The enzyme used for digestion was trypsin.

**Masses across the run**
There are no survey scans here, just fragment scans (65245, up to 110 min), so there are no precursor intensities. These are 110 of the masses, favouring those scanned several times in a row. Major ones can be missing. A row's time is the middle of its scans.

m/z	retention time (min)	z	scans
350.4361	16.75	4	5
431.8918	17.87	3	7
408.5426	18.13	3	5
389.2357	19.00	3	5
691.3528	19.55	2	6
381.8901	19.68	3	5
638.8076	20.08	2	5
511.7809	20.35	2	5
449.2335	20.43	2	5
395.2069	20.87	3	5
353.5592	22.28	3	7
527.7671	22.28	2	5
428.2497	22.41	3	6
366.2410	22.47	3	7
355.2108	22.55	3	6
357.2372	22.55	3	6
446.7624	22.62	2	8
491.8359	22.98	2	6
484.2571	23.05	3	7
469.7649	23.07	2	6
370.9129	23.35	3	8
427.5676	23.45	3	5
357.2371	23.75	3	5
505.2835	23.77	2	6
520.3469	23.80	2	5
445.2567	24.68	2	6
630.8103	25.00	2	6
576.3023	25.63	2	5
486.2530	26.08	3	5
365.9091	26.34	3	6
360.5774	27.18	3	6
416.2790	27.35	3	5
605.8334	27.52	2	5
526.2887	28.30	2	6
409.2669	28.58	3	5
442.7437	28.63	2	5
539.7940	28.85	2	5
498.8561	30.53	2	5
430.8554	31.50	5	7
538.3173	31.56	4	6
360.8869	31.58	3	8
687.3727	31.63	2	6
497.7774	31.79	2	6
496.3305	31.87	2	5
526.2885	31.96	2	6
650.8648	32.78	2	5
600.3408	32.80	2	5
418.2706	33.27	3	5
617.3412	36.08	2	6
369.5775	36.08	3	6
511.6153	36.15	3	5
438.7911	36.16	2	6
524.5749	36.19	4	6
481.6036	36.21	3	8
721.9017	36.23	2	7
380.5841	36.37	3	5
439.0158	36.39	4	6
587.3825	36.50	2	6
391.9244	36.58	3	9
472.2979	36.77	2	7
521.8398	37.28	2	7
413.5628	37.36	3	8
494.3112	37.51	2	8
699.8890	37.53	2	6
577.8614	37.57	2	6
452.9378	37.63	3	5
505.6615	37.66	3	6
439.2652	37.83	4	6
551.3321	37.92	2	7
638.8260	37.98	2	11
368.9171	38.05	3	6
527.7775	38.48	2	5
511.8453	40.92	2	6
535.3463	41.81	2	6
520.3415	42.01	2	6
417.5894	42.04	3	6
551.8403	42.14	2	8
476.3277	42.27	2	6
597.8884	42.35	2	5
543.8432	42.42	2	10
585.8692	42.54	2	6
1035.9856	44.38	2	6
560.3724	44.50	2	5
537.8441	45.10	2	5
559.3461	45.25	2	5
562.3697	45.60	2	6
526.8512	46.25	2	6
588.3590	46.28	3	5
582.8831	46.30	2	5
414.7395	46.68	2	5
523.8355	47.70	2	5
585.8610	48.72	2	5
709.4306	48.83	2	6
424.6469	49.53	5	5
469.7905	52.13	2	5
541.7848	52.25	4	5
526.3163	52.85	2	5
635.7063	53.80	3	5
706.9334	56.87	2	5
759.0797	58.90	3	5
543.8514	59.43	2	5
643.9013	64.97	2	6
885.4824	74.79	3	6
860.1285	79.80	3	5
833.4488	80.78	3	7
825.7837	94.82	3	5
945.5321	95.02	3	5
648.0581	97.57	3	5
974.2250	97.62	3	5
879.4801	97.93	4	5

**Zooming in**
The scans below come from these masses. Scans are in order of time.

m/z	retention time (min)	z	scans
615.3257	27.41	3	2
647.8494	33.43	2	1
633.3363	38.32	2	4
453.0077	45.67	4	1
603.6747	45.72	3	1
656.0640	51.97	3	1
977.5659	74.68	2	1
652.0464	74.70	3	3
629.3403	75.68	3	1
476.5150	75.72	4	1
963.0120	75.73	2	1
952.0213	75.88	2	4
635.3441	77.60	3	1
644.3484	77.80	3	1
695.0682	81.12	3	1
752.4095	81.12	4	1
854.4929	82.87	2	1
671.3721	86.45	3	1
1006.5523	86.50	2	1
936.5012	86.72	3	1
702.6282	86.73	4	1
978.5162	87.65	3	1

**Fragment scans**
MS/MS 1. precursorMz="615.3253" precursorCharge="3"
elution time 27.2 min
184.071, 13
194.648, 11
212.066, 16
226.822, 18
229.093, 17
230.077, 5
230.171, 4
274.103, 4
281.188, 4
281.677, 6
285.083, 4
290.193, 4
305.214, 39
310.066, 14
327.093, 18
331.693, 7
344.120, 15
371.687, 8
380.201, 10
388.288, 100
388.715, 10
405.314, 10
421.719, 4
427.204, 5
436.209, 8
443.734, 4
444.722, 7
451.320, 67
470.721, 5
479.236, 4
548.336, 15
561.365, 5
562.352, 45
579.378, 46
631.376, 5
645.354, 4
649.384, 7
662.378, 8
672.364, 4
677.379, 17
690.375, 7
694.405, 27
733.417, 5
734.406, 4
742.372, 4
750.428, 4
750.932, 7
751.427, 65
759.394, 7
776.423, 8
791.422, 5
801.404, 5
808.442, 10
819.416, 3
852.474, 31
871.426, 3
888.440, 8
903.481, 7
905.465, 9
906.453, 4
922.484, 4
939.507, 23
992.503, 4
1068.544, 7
Assignments:
y1: 451.320
y4: 751.427
y2: 579.378
y2-NH3: 562.352
tag ion: 305.214
y5: 852.474
y3: 694.405
y6: 939.507
b3-NH3: 327.093
y3-NH3: 677.379
b2: 229.093
b2-NH3: 212.066
b3: 344.120
DK[TMTpro] internal: 548.336
y9^2: 808.442
b4^2: 388.715
b4-NH3^2: 380.201
b5: 905.465
NDK[TMTpro] internal: 662.378
b5-NH3: 888.440
b4: 776.423
b4-NH3: 759.394
b5-NH3^2: 444.722
y8^2: 750.932
K[TMTpro]ES internal: 649.384
y7: 1068.544
y2-NH3^2: 281.677
y2-H2O: 561.365
y4-H2O: 733.417
NDK[TMTpro]E internal: 791.422
ND internal: 230.077
K[TMTpro]ES-H2O internal: 631.376
y6-NH3: 922.484
K[TMTpro]EST internal: 750.428
b6: 992.503
y4-NH3: 734.406
TGD internal: 274.103
y2^2: 290.193
Proposed peptide: NNDK[TMTpro]ESTGDQK[TMTpro] - 0.99

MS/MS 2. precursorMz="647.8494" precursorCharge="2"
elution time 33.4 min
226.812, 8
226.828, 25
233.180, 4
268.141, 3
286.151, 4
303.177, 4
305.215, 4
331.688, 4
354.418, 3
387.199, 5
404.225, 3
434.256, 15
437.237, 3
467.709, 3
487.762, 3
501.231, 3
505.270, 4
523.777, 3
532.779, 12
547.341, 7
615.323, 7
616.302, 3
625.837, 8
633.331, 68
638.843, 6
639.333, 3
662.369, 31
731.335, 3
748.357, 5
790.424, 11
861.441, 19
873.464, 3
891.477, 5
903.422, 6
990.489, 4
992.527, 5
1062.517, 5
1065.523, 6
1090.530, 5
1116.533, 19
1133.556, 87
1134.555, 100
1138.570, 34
Assignments:
y5: 633.331
b3: 662.369
y7: 861.441
b1: 434.256
b4: 790.424
b2: 547.341
y5-H2O: 615.323
precursor-H2O^2: 638.843
b5: 891.477
y3-NH3: 387.199
y6: 748.357
b6: 992.527
y4: 505.270
y2-NH3: 286.151
y2: 303.177
tag ion: 305.215
b5-H2O: 873.464
precursor-NH3^2: 639.333
y6-NH3: 731.335
y5-NH3: 616.302
y3: 404.225
Proposed peptide: [TMTpro]-Q[Deamidated]LDQTTQR - 0.99

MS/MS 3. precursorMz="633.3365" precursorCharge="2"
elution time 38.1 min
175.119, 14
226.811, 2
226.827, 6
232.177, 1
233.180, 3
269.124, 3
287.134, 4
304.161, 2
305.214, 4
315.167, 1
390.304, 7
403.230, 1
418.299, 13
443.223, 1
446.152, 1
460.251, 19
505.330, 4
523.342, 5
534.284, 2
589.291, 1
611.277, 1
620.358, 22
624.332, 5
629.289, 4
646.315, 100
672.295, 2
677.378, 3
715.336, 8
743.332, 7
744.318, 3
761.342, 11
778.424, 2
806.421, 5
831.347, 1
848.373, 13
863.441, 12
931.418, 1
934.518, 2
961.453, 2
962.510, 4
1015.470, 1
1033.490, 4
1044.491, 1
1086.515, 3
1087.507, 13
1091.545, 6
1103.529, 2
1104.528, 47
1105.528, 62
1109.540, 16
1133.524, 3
Assignments:
y6: 646.315
b3: 620.358
y4: 460.251
y1: 175.119
b1: 418.299
y8: 848.373
b6: 863.441
y7: 761.342
y7-H2O: 743.332
a1: 390.304
b8: 1091.545
b5: 806.421
precursor-H2O^2: 624.332
b2: 505.330
y2-NH3: 287.134
tag ion: 305.214
b7: 962.510
y6-NH3: 629.289
y7-NH3: 744.318
b4: 677.378
a7: 934.518
y2: 304.161
a5: 778.424
y8-NH3: 831.347
y4-NH3: 443.223
y5: 589.291
y3: 403.230
Proposed peptide: [TMTpro]-ISN[Deamidated]GEGVER - 0.99

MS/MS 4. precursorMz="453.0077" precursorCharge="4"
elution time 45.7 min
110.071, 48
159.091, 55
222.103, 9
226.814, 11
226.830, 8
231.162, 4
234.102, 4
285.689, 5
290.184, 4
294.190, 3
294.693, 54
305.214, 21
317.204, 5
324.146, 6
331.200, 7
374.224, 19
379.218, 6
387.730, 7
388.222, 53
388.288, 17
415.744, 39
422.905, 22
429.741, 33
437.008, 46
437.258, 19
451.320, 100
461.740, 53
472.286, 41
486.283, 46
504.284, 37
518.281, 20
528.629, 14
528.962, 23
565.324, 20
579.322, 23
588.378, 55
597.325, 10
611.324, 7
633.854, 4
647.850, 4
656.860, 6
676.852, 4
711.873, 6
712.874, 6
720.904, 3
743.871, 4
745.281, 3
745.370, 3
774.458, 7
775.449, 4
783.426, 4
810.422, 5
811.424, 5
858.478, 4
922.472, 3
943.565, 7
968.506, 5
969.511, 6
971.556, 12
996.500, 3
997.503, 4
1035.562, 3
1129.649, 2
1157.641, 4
Assignments:
y1: 451.320
y2: 588.378
imm. W: 159.091
y2^2: 294.693
b5^2: 461.740
b4^2: 388.222
imm. H: 110.071
precursor-CH4SO^4: 437.008
tag ion: 305.214
b6^2: 518.281
precursor-CH4SO^4 13C: 437.258
b6-CH4SO: 971.556
b7^2: 611.324
y3: 774.458
b3^2: 331.200
y3^2: 387.730
b4-H2O^2: 379.218
WH internal: 324.146
b7-CH4SO: 1157.641
b5-CH4SO: 858.478
b1^2: 231.162
b5: 922.472
b6: 1035.562
Proposed peptide: [TMTpro]-RAENM[Oxidation]LWHK[TMTpro] - 0.99

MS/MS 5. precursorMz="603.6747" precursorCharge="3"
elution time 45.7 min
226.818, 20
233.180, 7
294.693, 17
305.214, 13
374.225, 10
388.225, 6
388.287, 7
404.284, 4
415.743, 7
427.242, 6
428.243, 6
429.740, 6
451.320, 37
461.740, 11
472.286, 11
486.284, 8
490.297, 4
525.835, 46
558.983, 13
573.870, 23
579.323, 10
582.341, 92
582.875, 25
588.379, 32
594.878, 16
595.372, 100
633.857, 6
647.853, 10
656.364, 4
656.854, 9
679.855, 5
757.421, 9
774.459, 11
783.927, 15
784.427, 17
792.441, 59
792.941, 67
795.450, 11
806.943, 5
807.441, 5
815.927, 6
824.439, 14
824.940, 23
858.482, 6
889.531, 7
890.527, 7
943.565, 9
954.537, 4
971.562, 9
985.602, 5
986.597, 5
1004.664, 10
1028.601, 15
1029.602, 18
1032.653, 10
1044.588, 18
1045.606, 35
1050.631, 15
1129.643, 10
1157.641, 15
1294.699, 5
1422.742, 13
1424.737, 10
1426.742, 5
The same neutral mass as scan 4, at another charge and at about the same time. Recurring here: scan 4's b4^2, b5^2, y1, y2, y2^2 and y3.
Assignments:
precursor-CH4SO^3: 582.341
y1: 451.320
y2: 588.379
y2^2: 294.693
b7-CH4SO: 1157.641
tag ion: 305.214
b5^2: 461.740
y3: 774.459
b4-H2O: 757.421
b6-CH4SO: 971.562
b4^2: 388.225
b8^2: 679.855
b8-CH4SO: 1294.699
Proposed peptide: [TMTpro]-RAENM[Oxidation]LWHK[TMTpro] - 0.90

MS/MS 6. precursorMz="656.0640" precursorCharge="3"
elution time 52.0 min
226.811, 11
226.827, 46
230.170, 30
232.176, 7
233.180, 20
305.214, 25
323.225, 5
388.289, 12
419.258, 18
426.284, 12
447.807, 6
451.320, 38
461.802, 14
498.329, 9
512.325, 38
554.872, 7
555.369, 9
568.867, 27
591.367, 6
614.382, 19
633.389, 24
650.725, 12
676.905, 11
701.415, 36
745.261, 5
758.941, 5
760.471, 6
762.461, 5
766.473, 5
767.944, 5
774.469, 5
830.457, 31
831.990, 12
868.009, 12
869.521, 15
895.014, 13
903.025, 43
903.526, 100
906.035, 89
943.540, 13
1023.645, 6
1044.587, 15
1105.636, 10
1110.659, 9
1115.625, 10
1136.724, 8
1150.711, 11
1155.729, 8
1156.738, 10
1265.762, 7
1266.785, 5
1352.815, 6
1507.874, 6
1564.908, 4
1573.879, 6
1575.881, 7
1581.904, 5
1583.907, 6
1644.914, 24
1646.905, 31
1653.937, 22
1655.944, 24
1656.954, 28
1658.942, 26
Assignments:
y1: 451.320
b4^2: 512.325
y3: 701.415
y4: 830.457
b5^2: 568.867
tag ion: 305.214
b6^2: 633.389
y2: 614.382
b1: 419.258
y6: 1044.587
b3^2: 461.802
y5: 943.540
b2^2: 426.284
b7^2: 676.905
y7: 1115.625
b5: 1136.724
b6: 1265.762
b7: 1352.815
b4: 1023.645
y8^2: 774.469
Proposed peptide: [TMTpro]-NK[TMTpro]ATIESYK[TMTpro] - 0.99

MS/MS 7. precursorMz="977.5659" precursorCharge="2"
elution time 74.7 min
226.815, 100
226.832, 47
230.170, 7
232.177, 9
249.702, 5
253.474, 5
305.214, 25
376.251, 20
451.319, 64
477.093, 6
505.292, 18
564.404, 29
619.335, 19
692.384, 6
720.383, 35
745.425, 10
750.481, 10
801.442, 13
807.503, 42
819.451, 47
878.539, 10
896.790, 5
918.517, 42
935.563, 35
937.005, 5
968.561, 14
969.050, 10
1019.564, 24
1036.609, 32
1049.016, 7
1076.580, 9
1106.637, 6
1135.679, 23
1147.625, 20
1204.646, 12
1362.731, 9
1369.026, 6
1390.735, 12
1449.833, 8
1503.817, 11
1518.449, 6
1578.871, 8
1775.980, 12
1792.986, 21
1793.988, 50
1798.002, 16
Assignments:
y1: 451.319
b5: 819.451
b6: 918.517
y4: 807.503
y6: 935.563
b4: 720.383
y7: 1036.609
y2: 564.404
tag ion: 305.214
b7: 1019.564
y8: 1135.679
b9: 1147.625
b1: 376.251
b3: 619.335
b2: 505.292
precursor-H2O^2: 968.561
b5-H2O: 801.442
b11: 1390.735
b10: 1204.646
b12: 1503.817
y3: 750.481
y5: 878.539
precursor-NH3^2: 969.050
b8: 1076.580
a11: 1362.731
y12: 1578.871
y11: 1449.833
a4: 692.384
Proposed peptide: [TMTpro]-AENTVVTGAGWLK[TMTpro] - 0.99

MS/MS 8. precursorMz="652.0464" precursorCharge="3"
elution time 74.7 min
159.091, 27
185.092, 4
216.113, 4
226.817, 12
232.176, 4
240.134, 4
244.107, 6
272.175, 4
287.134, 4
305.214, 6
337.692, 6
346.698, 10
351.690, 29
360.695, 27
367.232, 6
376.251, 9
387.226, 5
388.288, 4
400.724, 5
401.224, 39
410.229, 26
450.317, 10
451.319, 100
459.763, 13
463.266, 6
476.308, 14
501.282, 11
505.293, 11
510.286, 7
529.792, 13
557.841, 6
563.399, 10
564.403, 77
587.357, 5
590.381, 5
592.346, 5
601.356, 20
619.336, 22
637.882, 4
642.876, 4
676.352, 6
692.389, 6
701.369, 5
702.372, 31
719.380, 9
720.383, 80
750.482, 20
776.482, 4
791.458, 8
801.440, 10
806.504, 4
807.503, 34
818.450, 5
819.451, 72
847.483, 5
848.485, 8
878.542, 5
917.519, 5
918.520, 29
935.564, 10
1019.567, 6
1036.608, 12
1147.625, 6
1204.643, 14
Same neutral mass as scan 7, at another charge and at about the same time. The peaks in common include that scan's b10, y1, y2, y3, y4, y5, y6 and y7.
Assignments:
y1: 451.319
b4: 720.383
y2: 564.403
b5: 819.451
y4: 807.503
b4-H2O: 702.372
b6: 918.520
imm. W: 159.091
b3: 619.336
y3: 750.482
b10: 1204.643
y7: 1036.608
b2: 505.293
b5-H2O: 801.440
y6: 935.564
b1: 376.251
a5: 791.458
tag ion: 305.214
a4: 692.389
b7: 1019.567
b9: 1147.625
GW internal: 244.107
y3-NH3^2: 367.232
y5: 878.542
TGAG internal: 287.134
GW-CO internal: 216.113
Proposed peptide: [TMTpro]-AENTVVTGAGWLK[TMTpro] - 0.99

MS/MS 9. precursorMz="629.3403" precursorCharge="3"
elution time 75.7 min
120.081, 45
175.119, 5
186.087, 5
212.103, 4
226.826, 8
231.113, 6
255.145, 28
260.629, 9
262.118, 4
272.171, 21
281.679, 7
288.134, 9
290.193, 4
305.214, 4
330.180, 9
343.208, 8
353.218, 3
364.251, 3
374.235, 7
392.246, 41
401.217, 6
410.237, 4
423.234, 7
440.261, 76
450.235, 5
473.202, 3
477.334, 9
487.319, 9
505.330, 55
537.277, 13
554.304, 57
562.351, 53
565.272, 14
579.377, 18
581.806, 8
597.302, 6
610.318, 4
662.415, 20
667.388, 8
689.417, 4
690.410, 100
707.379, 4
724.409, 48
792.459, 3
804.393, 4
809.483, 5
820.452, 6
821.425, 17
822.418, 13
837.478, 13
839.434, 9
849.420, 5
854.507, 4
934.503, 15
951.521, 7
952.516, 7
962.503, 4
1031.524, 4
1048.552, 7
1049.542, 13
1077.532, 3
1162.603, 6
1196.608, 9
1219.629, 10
Assignments:
b4: 690.410
y4: 440.261
y5: 554.304
b2: 505.330
b3: 562.351
y7: 724.409
imm. F: 120.081
b1: 392.246
y2-NH3: 255.145
y2: 272.171
a4: 662.415
y8-H2O: 821.425
y10: 1049.542
b5: 837.478
y5-NH3: 537.277
b9: 1219.629
a2: 477.334
b2-H2O: 487.319
y11: 1196.608
y8: 839.434
y3: 343.208
y6: 667.388
y4-NH3: 423.234
y9: 952.516
b5-NH3: 820.452
b8: 1162.603
y1: 175.119
GQ internal: 186.087
a5: 809.483
y10-H2O: 1031.524
NP internal: 212.103
y7-NH3: 707.379
tag ion: 305.214
FN[Ammonia-loss]LD internal: 473.202
a1: 364.251
Proposed peptide: [TMTpro]-SLGQFN[Ammonia-loss]LDGINPAPR - 0.75

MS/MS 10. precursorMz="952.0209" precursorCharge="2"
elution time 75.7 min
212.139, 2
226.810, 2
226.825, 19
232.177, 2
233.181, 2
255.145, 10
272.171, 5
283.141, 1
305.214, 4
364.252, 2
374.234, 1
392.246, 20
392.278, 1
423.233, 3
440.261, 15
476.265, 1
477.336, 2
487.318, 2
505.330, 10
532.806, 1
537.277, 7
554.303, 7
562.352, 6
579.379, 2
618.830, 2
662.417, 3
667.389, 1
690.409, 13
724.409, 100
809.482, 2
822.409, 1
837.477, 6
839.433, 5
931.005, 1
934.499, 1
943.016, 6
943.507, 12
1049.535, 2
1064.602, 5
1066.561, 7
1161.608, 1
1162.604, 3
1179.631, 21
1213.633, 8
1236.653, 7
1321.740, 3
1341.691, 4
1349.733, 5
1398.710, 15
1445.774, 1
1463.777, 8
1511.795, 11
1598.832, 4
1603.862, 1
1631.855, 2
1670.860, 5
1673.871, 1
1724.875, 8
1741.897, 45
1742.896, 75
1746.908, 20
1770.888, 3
Assignments:
y7: 724.409
b8: 1179.631
b1: 392.246
y13: 1398.710
y4: 440.261
b4: 690.409
precursor-NH3^2: 943.507
y14: 1511.795
b2: 505.330
y2-NH3: 255.145
y11: 1213.633
b11: 1463.777
y10: 1066.561
y5-NH3: 537.277
b9: 1236.653
y5: 554.303
b5: 837.477
precursor-H2O^2: 943.016
b3: 562.352
y8: 839.433
b10: 1349.733
y2: 272.171
b7: 1064.602
y12: 1341.691
tag ion: 305.214
a4: 662.417
y4-NH3: 423.233
a10: 1321.740
b8-NH3: 1162.604
a2: 477.336
y10-NH3: 1049.535
a1: 364.252
b13: 1631.855
a5: 809.482
b2-H2O: 487.318
y6: 667.389
NPA internal: 283.141
y8-NH3: 822.409
b11-H2O: 1445.774
b6-NH3: 934.499
Proposed peptide: [TMTpro]-SLGQFNLDGINPAPR - 0.99

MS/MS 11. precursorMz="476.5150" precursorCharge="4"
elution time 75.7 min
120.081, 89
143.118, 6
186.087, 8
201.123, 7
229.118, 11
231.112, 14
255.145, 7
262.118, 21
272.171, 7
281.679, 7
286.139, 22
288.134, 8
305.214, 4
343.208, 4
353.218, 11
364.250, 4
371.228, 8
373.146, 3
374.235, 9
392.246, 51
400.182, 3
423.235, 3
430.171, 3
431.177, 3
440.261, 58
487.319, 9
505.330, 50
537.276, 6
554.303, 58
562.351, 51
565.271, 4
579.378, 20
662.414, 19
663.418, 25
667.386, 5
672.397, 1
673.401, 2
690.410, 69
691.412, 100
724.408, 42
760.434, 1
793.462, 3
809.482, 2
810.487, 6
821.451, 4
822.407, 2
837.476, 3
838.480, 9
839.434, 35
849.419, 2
The same neutral mass as scan 10, at another charge and at about the same time. Recurring here: that scan's b4, b5, y2, y4, y5, y6, y7 and y8.
Assignments:
imm. F: 120.081
b4: 690.410
y4: 440.261
y5: 554.303
b1: 392.246
b3: 562.351
b2: 505.330
y7: 724.408
y8: 839.434
LDG internal: 286.139
FN internal: 262.118
a4: 662.414
LD internal: 229.118
b2-H2O: 487.319
GQ internal: 186.087
y2: 272.171
LD-CO internal: 201.123
y2-NH3: 255.145
y5-NH3: 537.276
y6: 667.386
tag ion: 305.214
y3: 343.208
a1: 364.250
y4-NH3: 423.235
NLDG internal: 400.182
b5: 837.476
y8-NH3: 822.407
a5: 809.482
b4-H2O: 672.397
Proposed peptide: [TMTpro]-SLGQFNLDGINPAPR - 0.99

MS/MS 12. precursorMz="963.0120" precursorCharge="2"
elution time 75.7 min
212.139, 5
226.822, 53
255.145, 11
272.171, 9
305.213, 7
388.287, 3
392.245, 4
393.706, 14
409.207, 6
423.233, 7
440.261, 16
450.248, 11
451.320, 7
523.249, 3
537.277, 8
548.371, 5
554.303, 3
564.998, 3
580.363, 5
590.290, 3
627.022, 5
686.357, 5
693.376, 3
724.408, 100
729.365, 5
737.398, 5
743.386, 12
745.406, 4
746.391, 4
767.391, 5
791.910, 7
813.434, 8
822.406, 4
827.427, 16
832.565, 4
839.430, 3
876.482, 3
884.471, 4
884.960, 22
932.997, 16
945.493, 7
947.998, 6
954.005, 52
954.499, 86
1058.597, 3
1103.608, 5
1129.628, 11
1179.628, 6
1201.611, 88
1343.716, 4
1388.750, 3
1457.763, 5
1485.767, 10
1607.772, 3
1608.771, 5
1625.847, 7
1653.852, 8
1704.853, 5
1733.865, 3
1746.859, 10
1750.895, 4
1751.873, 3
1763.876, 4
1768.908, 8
Assignments:
y7: 724.408
b8: 1201.611
precursor-NH3^2: 954.499
precursor-H2O^2: 954.005
y4: 440.261
y2-NH3: 255.145
b11: 1485.767
y2: 272.171
y5-NH3: 537.277
b13: 1653.852
a13: 1625.847
y4-NH3: 423.233
tag ion: 305.213
a11: 1457.763
y14^2: 767.391
b1: 392.245
b14: 1750.895
y5: 554.303
b14-NH3: 1733.865
Proposed peptide: [TMTpro]-SLGQFNLDGINPAPR, carrying a sodium ion in place of a proton (+21.982 Da) at an undetermined site - 0.40

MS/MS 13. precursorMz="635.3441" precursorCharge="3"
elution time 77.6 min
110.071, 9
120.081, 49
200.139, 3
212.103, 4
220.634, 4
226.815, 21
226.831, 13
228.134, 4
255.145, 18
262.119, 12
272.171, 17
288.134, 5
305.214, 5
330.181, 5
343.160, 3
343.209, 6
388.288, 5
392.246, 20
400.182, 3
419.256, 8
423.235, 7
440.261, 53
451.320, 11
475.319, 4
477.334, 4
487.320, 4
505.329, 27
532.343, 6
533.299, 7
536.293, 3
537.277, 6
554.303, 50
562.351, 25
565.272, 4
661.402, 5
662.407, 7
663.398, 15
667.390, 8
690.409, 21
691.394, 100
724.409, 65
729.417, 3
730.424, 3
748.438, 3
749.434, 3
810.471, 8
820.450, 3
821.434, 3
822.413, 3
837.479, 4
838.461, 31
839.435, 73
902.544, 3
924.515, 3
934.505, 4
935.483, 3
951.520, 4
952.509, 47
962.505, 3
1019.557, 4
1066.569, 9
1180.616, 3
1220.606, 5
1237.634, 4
Relative to scan 11, this peptide measures about 0.98 Da heavier. Shared peaks include scan 11's b3, y2, y3, y4, y5, y6, y7 and y8. Shifted by that mass: scan 11's b4 to 691.394, b5 to 838.461.
Assignments:
b4: 691.394
y8: 839.435
y7: 724.409
y4: 440.261
y5: 554.303
imm. F: 120.081
b6: 952.509
b5: 838.461
b2: 505.329
b3: 562.351
b1: 392.246
y2-NH3: 255.145
y2: 272.171
a4: 663.398
FN internal: 262.119
y10: 1066.569
a5: 810.471
y6: 667.390
y4-NH3: 423.235
y5-NH3: 537.277
y3: 343.209
tag ion: 305.214
b9-NH3: 1220.606
NL internal: 228.134
NP internal: 212.103
b2-H2O: 487.320
b9: 1237.634
a2: 477.334
y4^2: 220.634
NL-CO internal: 200.139
b5-H2O: 820.450
b8: 1180.616
b6-NH3: 935.483
y8-NH3: 822.413
NLD internal: 343.160
NLDG internal: 400.182
a6: 924.515
b5-NH3: 821.434
Proposed peptide: [TMTpro]-SLGQ[Deamidated]FNLDGINPAPR - 0.95

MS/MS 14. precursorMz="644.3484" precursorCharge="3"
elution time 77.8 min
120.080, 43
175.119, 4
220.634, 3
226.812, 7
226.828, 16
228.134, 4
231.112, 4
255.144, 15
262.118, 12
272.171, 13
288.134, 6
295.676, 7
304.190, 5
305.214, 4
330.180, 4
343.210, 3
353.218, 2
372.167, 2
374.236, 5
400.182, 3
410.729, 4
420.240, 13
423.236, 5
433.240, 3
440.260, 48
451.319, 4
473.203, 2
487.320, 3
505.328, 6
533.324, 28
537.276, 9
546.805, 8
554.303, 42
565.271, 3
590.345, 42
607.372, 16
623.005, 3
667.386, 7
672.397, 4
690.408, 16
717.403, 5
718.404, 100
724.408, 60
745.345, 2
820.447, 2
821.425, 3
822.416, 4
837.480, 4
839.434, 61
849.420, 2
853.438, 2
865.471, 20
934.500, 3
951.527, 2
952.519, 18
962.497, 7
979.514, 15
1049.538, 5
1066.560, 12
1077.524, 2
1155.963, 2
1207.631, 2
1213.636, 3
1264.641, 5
Against scan 11, this peptide measures about 27.99 Da heavier. Shared peaks include that scan's y2, y3, y4, y5, y6, y7 and y8. Moved by the same mass: that scan's b1 to 420.240, b2 to 533.324, b3 to 590.345, b4 to 718.404, b5 to 865.471.
Assignments:
b4: 718.404
y8: 839.434
y7: 724.408
y4: 440.260
imm. F: 120.080
b3: 590.345
y5: 554.303
b2: 533.324
b5: 865.471
y9: 952.519
a4: 690.408
b6: 979.514
y2-NH3: 255.144
y2: 272.171
b1: 420.240
FN internal: 262.118
y10: 1066.560
y5-NH3: 537.276
y6: 667.386
a2: 505.328
y10-NH3: 1049.538
b9: 1264.641
y4-NH3: 423.236
a5: 837.480
tag ion: 305.214
NL internal: 228.134
y1: 175.119
y8-NH3: 822.416
y9-H2O: 934.500
y11: 1213.636
y4^2: 220.634
y3: 343.210
NLDG internal: 400.182
y8-H2O: 821.425
b8: 1207.631
Proposed peptide: [TMTpro]-S[Formyl]LGQFNLDGINPAPR - 0.90

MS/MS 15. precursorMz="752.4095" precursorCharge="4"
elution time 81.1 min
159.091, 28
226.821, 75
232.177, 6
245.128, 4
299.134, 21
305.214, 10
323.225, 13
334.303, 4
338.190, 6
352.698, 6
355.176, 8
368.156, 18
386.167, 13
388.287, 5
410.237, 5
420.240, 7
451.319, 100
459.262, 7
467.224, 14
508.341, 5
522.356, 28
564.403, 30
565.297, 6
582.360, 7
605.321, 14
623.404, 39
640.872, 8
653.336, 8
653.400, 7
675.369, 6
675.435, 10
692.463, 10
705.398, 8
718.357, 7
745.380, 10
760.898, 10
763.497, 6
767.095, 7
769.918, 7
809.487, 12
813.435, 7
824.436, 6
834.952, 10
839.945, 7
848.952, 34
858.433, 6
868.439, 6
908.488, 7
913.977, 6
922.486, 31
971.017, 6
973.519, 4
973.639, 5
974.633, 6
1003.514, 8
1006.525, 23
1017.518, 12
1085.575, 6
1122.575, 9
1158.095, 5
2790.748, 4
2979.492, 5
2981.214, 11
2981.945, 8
Assignments:
y1: 451.319
y3: 623.404
b11^2: 848.952
b12^2: 922.486
y2: 522.356
imm. W: 159.091
b14^2: 1006.525
b3: 605.321
y4: 809.487
tag ion: 305.214
b7^2: 640.872
b8^2: 705.398
PAW internal: 355.176
b11-H2O^2: 839.945
b9^2: 769.918
b10^2: 813.435
b1: 420.240
b12-NH3^2: 913.977
b13^2: 971.017
FP internal: 245.128
Proposed peptide: [TMTpro]-DNAVGSK[TMTpro]EESAFPAWWTAK[TMTpro] - 0.99

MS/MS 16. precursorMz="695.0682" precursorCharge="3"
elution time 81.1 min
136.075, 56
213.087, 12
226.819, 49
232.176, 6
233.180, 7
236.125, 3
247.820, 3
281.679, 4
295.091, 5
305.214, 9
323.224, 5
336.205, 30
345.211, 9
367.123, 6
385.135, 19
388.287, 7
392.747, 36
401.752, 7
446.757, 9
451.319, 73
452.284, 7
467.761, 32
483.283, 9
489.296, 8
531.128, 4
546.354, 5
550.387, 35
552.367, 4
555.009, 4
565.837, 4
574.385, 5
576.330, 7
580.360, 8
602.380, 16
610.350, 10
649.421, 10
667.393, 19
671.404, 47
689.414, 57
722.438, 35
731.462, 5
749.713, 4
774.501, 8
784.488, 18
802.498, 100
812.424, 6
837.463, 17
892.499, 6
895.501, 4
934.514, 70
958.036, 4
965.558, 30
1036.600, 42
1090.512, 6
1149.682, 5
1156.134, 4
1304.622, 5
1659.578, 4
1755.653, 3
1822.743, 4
Assignments:
b5: 802.498
y1: 451.319
y6: 934.514
b4: 689.414
imm. Y: 136.075
b4-H2O: 671.404
b7: 1036.600
y4: 722.438
y2: 550.387
y6^2: 467.761
b6: 965.558
PDGD internal: 385.135
b5-H2O: 784.488
y5: 837.463
b3: 602.380
PD internal: 213.087
tag ion: 305.214
b2: 489.296
a5: 774.501
b8: 1149.682
a3: 574.385
Proposed peptide: [TMTpro]-PSLSLYAIPDGDVK[TMTpro] - 0.99

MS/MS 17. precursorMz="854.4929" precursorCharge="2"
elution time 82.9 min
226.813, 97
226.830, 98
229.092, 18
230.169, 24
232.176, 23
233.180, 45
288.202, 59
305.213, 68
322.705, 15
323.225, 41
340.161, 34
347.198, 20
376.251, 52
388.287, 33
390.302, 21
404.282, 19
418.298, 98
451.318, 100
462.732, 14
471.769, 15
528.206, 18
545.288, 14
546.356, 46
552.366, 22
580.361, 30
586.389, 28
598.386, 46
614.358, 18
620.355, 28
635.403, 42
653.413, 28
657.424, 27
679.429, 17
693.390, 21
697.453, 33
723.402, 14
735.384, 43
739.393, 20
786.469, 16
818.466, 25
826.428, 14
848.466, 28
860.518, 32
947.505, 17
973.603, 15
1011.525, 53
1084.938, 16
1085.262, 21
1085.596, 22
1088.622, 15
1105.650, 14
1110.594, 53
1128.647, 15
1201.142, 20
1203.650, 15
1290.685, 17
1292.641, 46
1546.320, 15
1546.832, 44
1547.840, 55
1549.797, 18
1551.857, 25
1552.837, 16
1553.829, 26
Assignments:
y1: 451.318
b1: 418.298
tag ion: 305.213
b7: 1110.594
b6: 1011.525
y2: 598.386
b4: 735.384
y3: 697.453
y4: 860.518
b5: 848.466
b3: 620.355
a1: 390.302
y8: 1290.685
y5: 973.603
y7: 1203.650
y6: 1088.622
Proposed peptide: [TMTpro]-ISDDLYVFK[TMTpro] - 0.99

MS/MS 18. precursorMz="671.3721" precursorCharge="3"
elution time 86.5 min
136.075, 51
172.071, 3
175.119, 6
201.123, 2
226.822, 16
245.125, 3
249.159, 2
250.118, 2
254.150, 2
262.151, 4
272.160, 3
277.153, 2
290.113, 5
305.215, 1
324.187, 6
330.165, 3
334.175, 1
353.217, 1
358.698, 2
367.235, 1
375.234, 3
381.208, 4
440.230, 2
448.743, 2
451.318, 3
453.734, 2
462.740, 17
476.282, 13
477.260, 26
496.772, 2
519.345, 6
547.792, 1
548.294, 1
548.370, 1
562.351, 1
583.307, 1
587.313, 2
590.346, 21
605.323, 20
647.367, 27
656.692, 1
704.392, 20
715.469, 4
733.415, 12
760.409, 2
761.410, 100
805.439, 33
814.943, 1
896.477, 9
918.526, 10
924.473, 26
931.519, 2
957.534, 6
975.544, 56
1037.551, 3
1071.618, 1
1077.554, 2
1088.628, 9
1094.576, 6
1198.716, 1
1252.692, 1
Assignments:
b5: 761.410
y9: 975.544
imm. Y: 136.075
y7: 805.439
b4: 647.367
b6: 924.473
b2: 477.260
b3: 590.346
y6: 704.392
y5: 605.323
y4: 476.282
a5: 733.415
y8: 918.526
y10: 1088.628
a6: 896.477
b8: 1094.576
y9-H2O: 957.534
y1: 175.119
y2: 262.151
y2-NH3: 245.125
y3: 375.234
b7: 1037.551
GN internal: 172.071
TVE internal: 330.165
GLT internal: 272.160
GLT-H2O internal: 254.150
YL-CO internal: 249.159
y5-H2O: 587.313
TV internal: 201.123
YL internal: 277.153
b8-NH3: 1077.554
a3: 562.351
tag ion: 305.215
YLG internal: 334.175
Proposed peptide: [TMTpro]-GDIGNYLGLTVETISR - 0.99

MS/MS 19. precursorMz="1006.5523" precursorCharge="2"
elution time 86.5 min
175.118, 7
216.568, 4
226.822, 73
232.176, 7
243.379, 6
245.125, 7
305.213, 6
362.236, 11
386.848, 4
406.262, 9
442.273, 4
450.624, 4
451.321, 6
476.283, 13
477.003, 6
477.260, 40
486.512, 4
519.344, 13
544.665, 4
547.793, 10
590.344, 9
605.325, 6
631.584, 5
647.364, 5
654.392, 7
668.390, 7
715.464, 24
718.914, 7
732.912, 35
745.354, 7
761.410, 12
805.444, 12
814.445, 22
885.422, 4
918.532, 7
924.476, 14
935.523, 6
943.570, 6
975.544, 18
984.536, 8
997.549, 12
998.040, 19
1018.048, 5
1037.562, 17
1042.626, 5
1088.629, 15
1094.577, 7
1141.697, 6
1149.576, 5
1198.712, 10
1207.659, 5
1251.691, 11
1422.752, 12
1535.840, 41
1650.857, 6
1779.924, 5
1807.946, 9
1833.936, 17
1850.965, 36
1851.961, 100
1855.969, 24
Same neutral mass as scan 18, in a different charge state and at about the same time. The peaks in common include that scan's b8, y1, y4, y5, y7, y8, y9 and y10.
Assignments:
y14: 1535.840
b2: 477.260
precursor-NH3^2: 998.040
y9: 975.544
b7: 1037.562
y10: 1088.629
b6: 924.476
y4: 476.283
y7: 805.444
y13: 1422.752
precursor-H2O^2: 997.549
b5: 761.410
b1: 362.236
y11: 1251.691
b3: 590.344
y1: 175.118
b8: 1094.577
y8: 918.532
y2-NH3: 245.125
tag ion: 305.213
y15: 1650.857
y5: 605.325
b4: 647.364
b9: 1207.659
Proposed peptide: [TMTpro]-GDIGNYLGLTVETISR - 0.99

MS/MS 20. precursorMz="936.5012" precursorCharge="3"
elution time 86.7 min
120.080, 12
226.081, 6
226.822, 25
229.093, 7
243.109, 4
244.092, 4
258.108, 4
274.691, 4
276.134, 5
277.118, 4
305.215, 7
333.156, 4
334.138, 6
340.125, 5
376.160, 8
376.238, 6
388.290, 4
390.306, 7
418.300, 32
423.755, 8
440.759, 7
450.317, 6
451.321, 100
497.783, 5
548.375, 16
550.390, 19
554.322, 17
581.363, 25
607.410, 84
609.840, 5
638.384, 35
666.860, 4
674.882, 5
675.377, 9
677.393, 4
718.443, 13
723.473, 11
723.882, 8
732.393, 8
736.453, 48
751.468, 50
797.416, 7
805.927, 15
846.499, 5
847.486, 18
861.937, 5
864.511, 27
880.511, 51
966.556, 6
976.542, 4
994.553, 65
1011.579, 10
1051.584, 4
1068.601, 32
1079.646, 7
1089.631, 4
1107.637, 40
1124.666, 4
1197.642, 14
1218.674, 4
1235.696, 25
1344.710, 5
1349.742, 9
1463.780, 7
Assignments:
y1: 451.321
y3: 607.410
b6: 994.553
b5: 880.511
b4: 751.468
y4: 736.453
b7: 1107.637
b3: 638.384
y7: 1068.601
b1: 418.300
y5: 864.511
b8: 1235.696
b2: 581.363
y2: 550.390
y5-NH3: 847.486
y8: 1197.642
y4-H2O: 718.443
imm. F: 120.080
a4: 723.473
y6: 1011.579
b9: 1349.742
y5-H2O^2: 423.755
NNF internal: 376.160
NN internal: 229.093
a7: 1079.646
tag ion: 305.215
b10: 1463.780
a1: 390.306
FEG internal: 334.138
EN-H2O internal: 226.081
a6: 966.556
y6-NH3^2: 497.783
y5-H2O: 846.499
y9: 1344.710
FQ internal: 276.134
QE internal: 258.108
GFQ internal: 333.156
QN internal: 243.109
EN internal: 244.092
FE internal: 277.118
y7-NH3: 1051.584
b7-H2O: 1089.631
b8-NH3: 1218.674
b6-H2O: 976.542
Proposed peptide: [TMTpro]-LYGLENLQNNFEGFQEGVK[TMTpro] - 0.99

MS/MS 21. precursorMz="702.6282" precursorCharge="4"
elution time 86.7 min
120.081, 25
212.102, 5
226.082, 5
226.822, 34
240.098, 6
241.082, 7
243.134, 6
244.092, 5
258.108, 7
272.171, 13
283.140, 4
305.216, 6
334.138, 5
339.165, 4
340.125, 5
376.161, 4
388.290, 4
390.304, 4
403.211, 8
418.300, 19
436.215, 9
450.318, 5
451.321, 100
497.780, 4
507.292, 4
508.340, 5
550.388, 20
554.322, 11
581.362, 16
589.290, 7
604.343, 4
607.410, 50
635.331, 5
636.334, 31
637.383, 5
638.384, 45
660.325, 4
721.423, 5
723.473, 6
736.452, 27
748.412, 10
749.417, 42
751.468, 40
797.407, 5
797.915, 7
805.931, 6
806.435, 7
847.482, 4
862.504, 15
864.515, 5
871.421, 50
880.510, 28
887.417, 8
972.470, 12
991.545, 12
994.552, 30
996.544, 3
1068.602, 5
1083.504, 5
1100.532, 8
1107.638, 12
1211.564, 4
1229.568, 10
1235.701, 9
The same neutral mass as scan 20, in a different charge state and at about the same time. The peaks in common include that scan's b7, b8, y1, y2, y3, y4, y5 and y7.
Assignments:
y1: 451.321
y3: 607.410
b3: 638.384
b4: 751.468
b6: 994.552
b5: 880.510
y4: 736.452
imm. F: 120.081
y2: 550.388
b1: 418.300
b2: 581.362
b5-H2O: 862.504
b7: 1107.638
b8: 1235.701
QE internal: 258.108
tag ion: 305.216
QE-H2O internal: 240.098
a4: 723.473
LE internal: 243.134
EN internal: 244.092
FEG internal: 334.138
y7: 1068.602
y5: 864.515
EN-H2O internal: 226.082
y5-NH3: 847.482
a1: 390.304
y6-NH3^2: 497.780
NNF internal: 376.161
Proposed peptide: [TMTpro]-LYGLENLQNNFEGFQEGVK[TMTpro] - 0.99

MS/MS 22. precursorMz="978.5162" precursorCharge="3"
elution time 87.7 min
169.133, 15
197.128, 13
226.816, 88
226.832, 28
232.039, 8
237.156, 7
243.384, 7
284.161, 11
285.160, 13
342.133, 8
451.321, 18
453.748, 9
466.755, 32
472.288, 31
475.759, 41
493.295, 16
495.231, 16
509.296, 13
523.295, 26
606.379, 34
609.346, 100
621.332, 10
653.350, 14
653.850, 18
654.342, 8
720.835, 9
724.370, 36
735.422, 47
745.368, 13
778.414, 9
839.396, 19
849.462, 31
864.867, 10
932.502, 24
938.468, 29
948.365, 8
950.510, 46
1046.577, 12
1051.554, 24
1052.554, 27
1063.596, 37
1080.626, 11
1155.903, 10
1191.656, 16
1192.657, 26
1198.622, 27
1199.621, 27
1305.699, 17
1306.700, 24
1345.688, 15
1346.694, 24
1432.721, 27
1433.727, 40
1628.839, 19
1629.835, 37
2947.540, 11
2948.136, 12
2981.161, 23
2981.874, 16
Assignments:
y5: 609.346
b4: 735.422
b6: 950.510
y12 13C: 1433.727
b7: 1063.596
y14 13C: 1629.835
y6: 724.370
b3: 606.379
y4: 472.288
b5: 849.462
y8: 938.468
y10 13C: 1199.621
y10: 1198.622
y12: 1432.721
y9 13C: 1052.554
b6-H2O: 932.502
y9: 1051.554
b9 13C: 1306.700
y7: 839.396
y14: 1628.839
b9: 1305.699
b8: 1191.656
b2: 493.295
PV-CO internal: 169.133
y11: 1345.688
PV internal: 197.128
b7-NH3: 1046.577
PVS internal: 284.161
Proposed peptide: [TMTpro]-STLENTLQNPVSFFIVDDHPVTR - 0.99

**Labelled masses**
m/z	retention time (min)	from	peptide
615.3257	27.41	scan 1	NNDK[TMTpro]ESTGDQK[TMTpro]
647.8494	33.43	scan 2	[TMTpro]-Q[Deamidated]LDQTTQR
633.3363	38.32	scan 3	[TMTpro]-ISN[Deamidated]GEGVER
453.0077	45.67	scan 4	[TMTpro]-RAENM[Oxidation]LWHK[TMTpro]
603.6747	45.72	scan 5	[TMTpro]-RAENM[Oxidation]LWHK[TMTpro]
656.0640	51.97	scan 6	[TMTpro]-NK[TMTpro]ATIESYK[TMTpro]
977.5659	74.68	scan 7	[TMTpro]-AENTVVTGAGWLK[TMTpro]
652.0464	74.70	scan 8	[TMTpro]-AENTVVTGAGWLK[TMTpro]
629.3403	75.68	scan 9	[TMTpro]-SLGQFN[Ammonia-loss]LDGINPAPR (uncertain)
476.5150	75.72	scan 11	[TMTpro]-SLGQFNLDGINPAPR
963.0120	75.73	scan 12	[TMTpro]-SLGQFNLDGINPAPR and a sodium ion in place of a proton (+21.982 Da), position not fixed by the fragments (only a guess)
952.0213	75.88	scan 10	[TMTpro]-SLGQFNLDGINPAPR
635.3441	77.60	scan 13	[TMTpro]-SLGQ[Deamidated]FNLDGINPAPR
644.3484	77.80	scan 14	[TMTpro]-S[Formyl]LGQFNLDGINPAPR
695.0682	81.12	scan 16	[TMTpro]-PSLSLYAIPDGDVK[TMTpro]
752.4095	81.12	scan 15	[TMTpro]-DNAVGSK[TMTpro]EESAFPAWWTAK[TMTpro]
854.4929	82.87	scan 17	[TMTpro]-ISDDLYVFK[TMTpro]
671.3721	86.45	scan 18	[TMTpro]-GDIGNYLGLTVETISR
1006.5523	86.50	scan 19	[TMTpro]-GDIGNYLGLTVETISR
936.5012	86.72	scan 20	[TMTpro]-LYGLENLQNNFEGFQEGVK[TMTpro]
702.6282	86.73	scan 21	[TMTpro]-LYGLENLQNNFEGFQEGVK[TMTpro]
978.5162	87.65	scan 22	[TMTpro]-STLENTLQNPVSFFIVDDHPVTR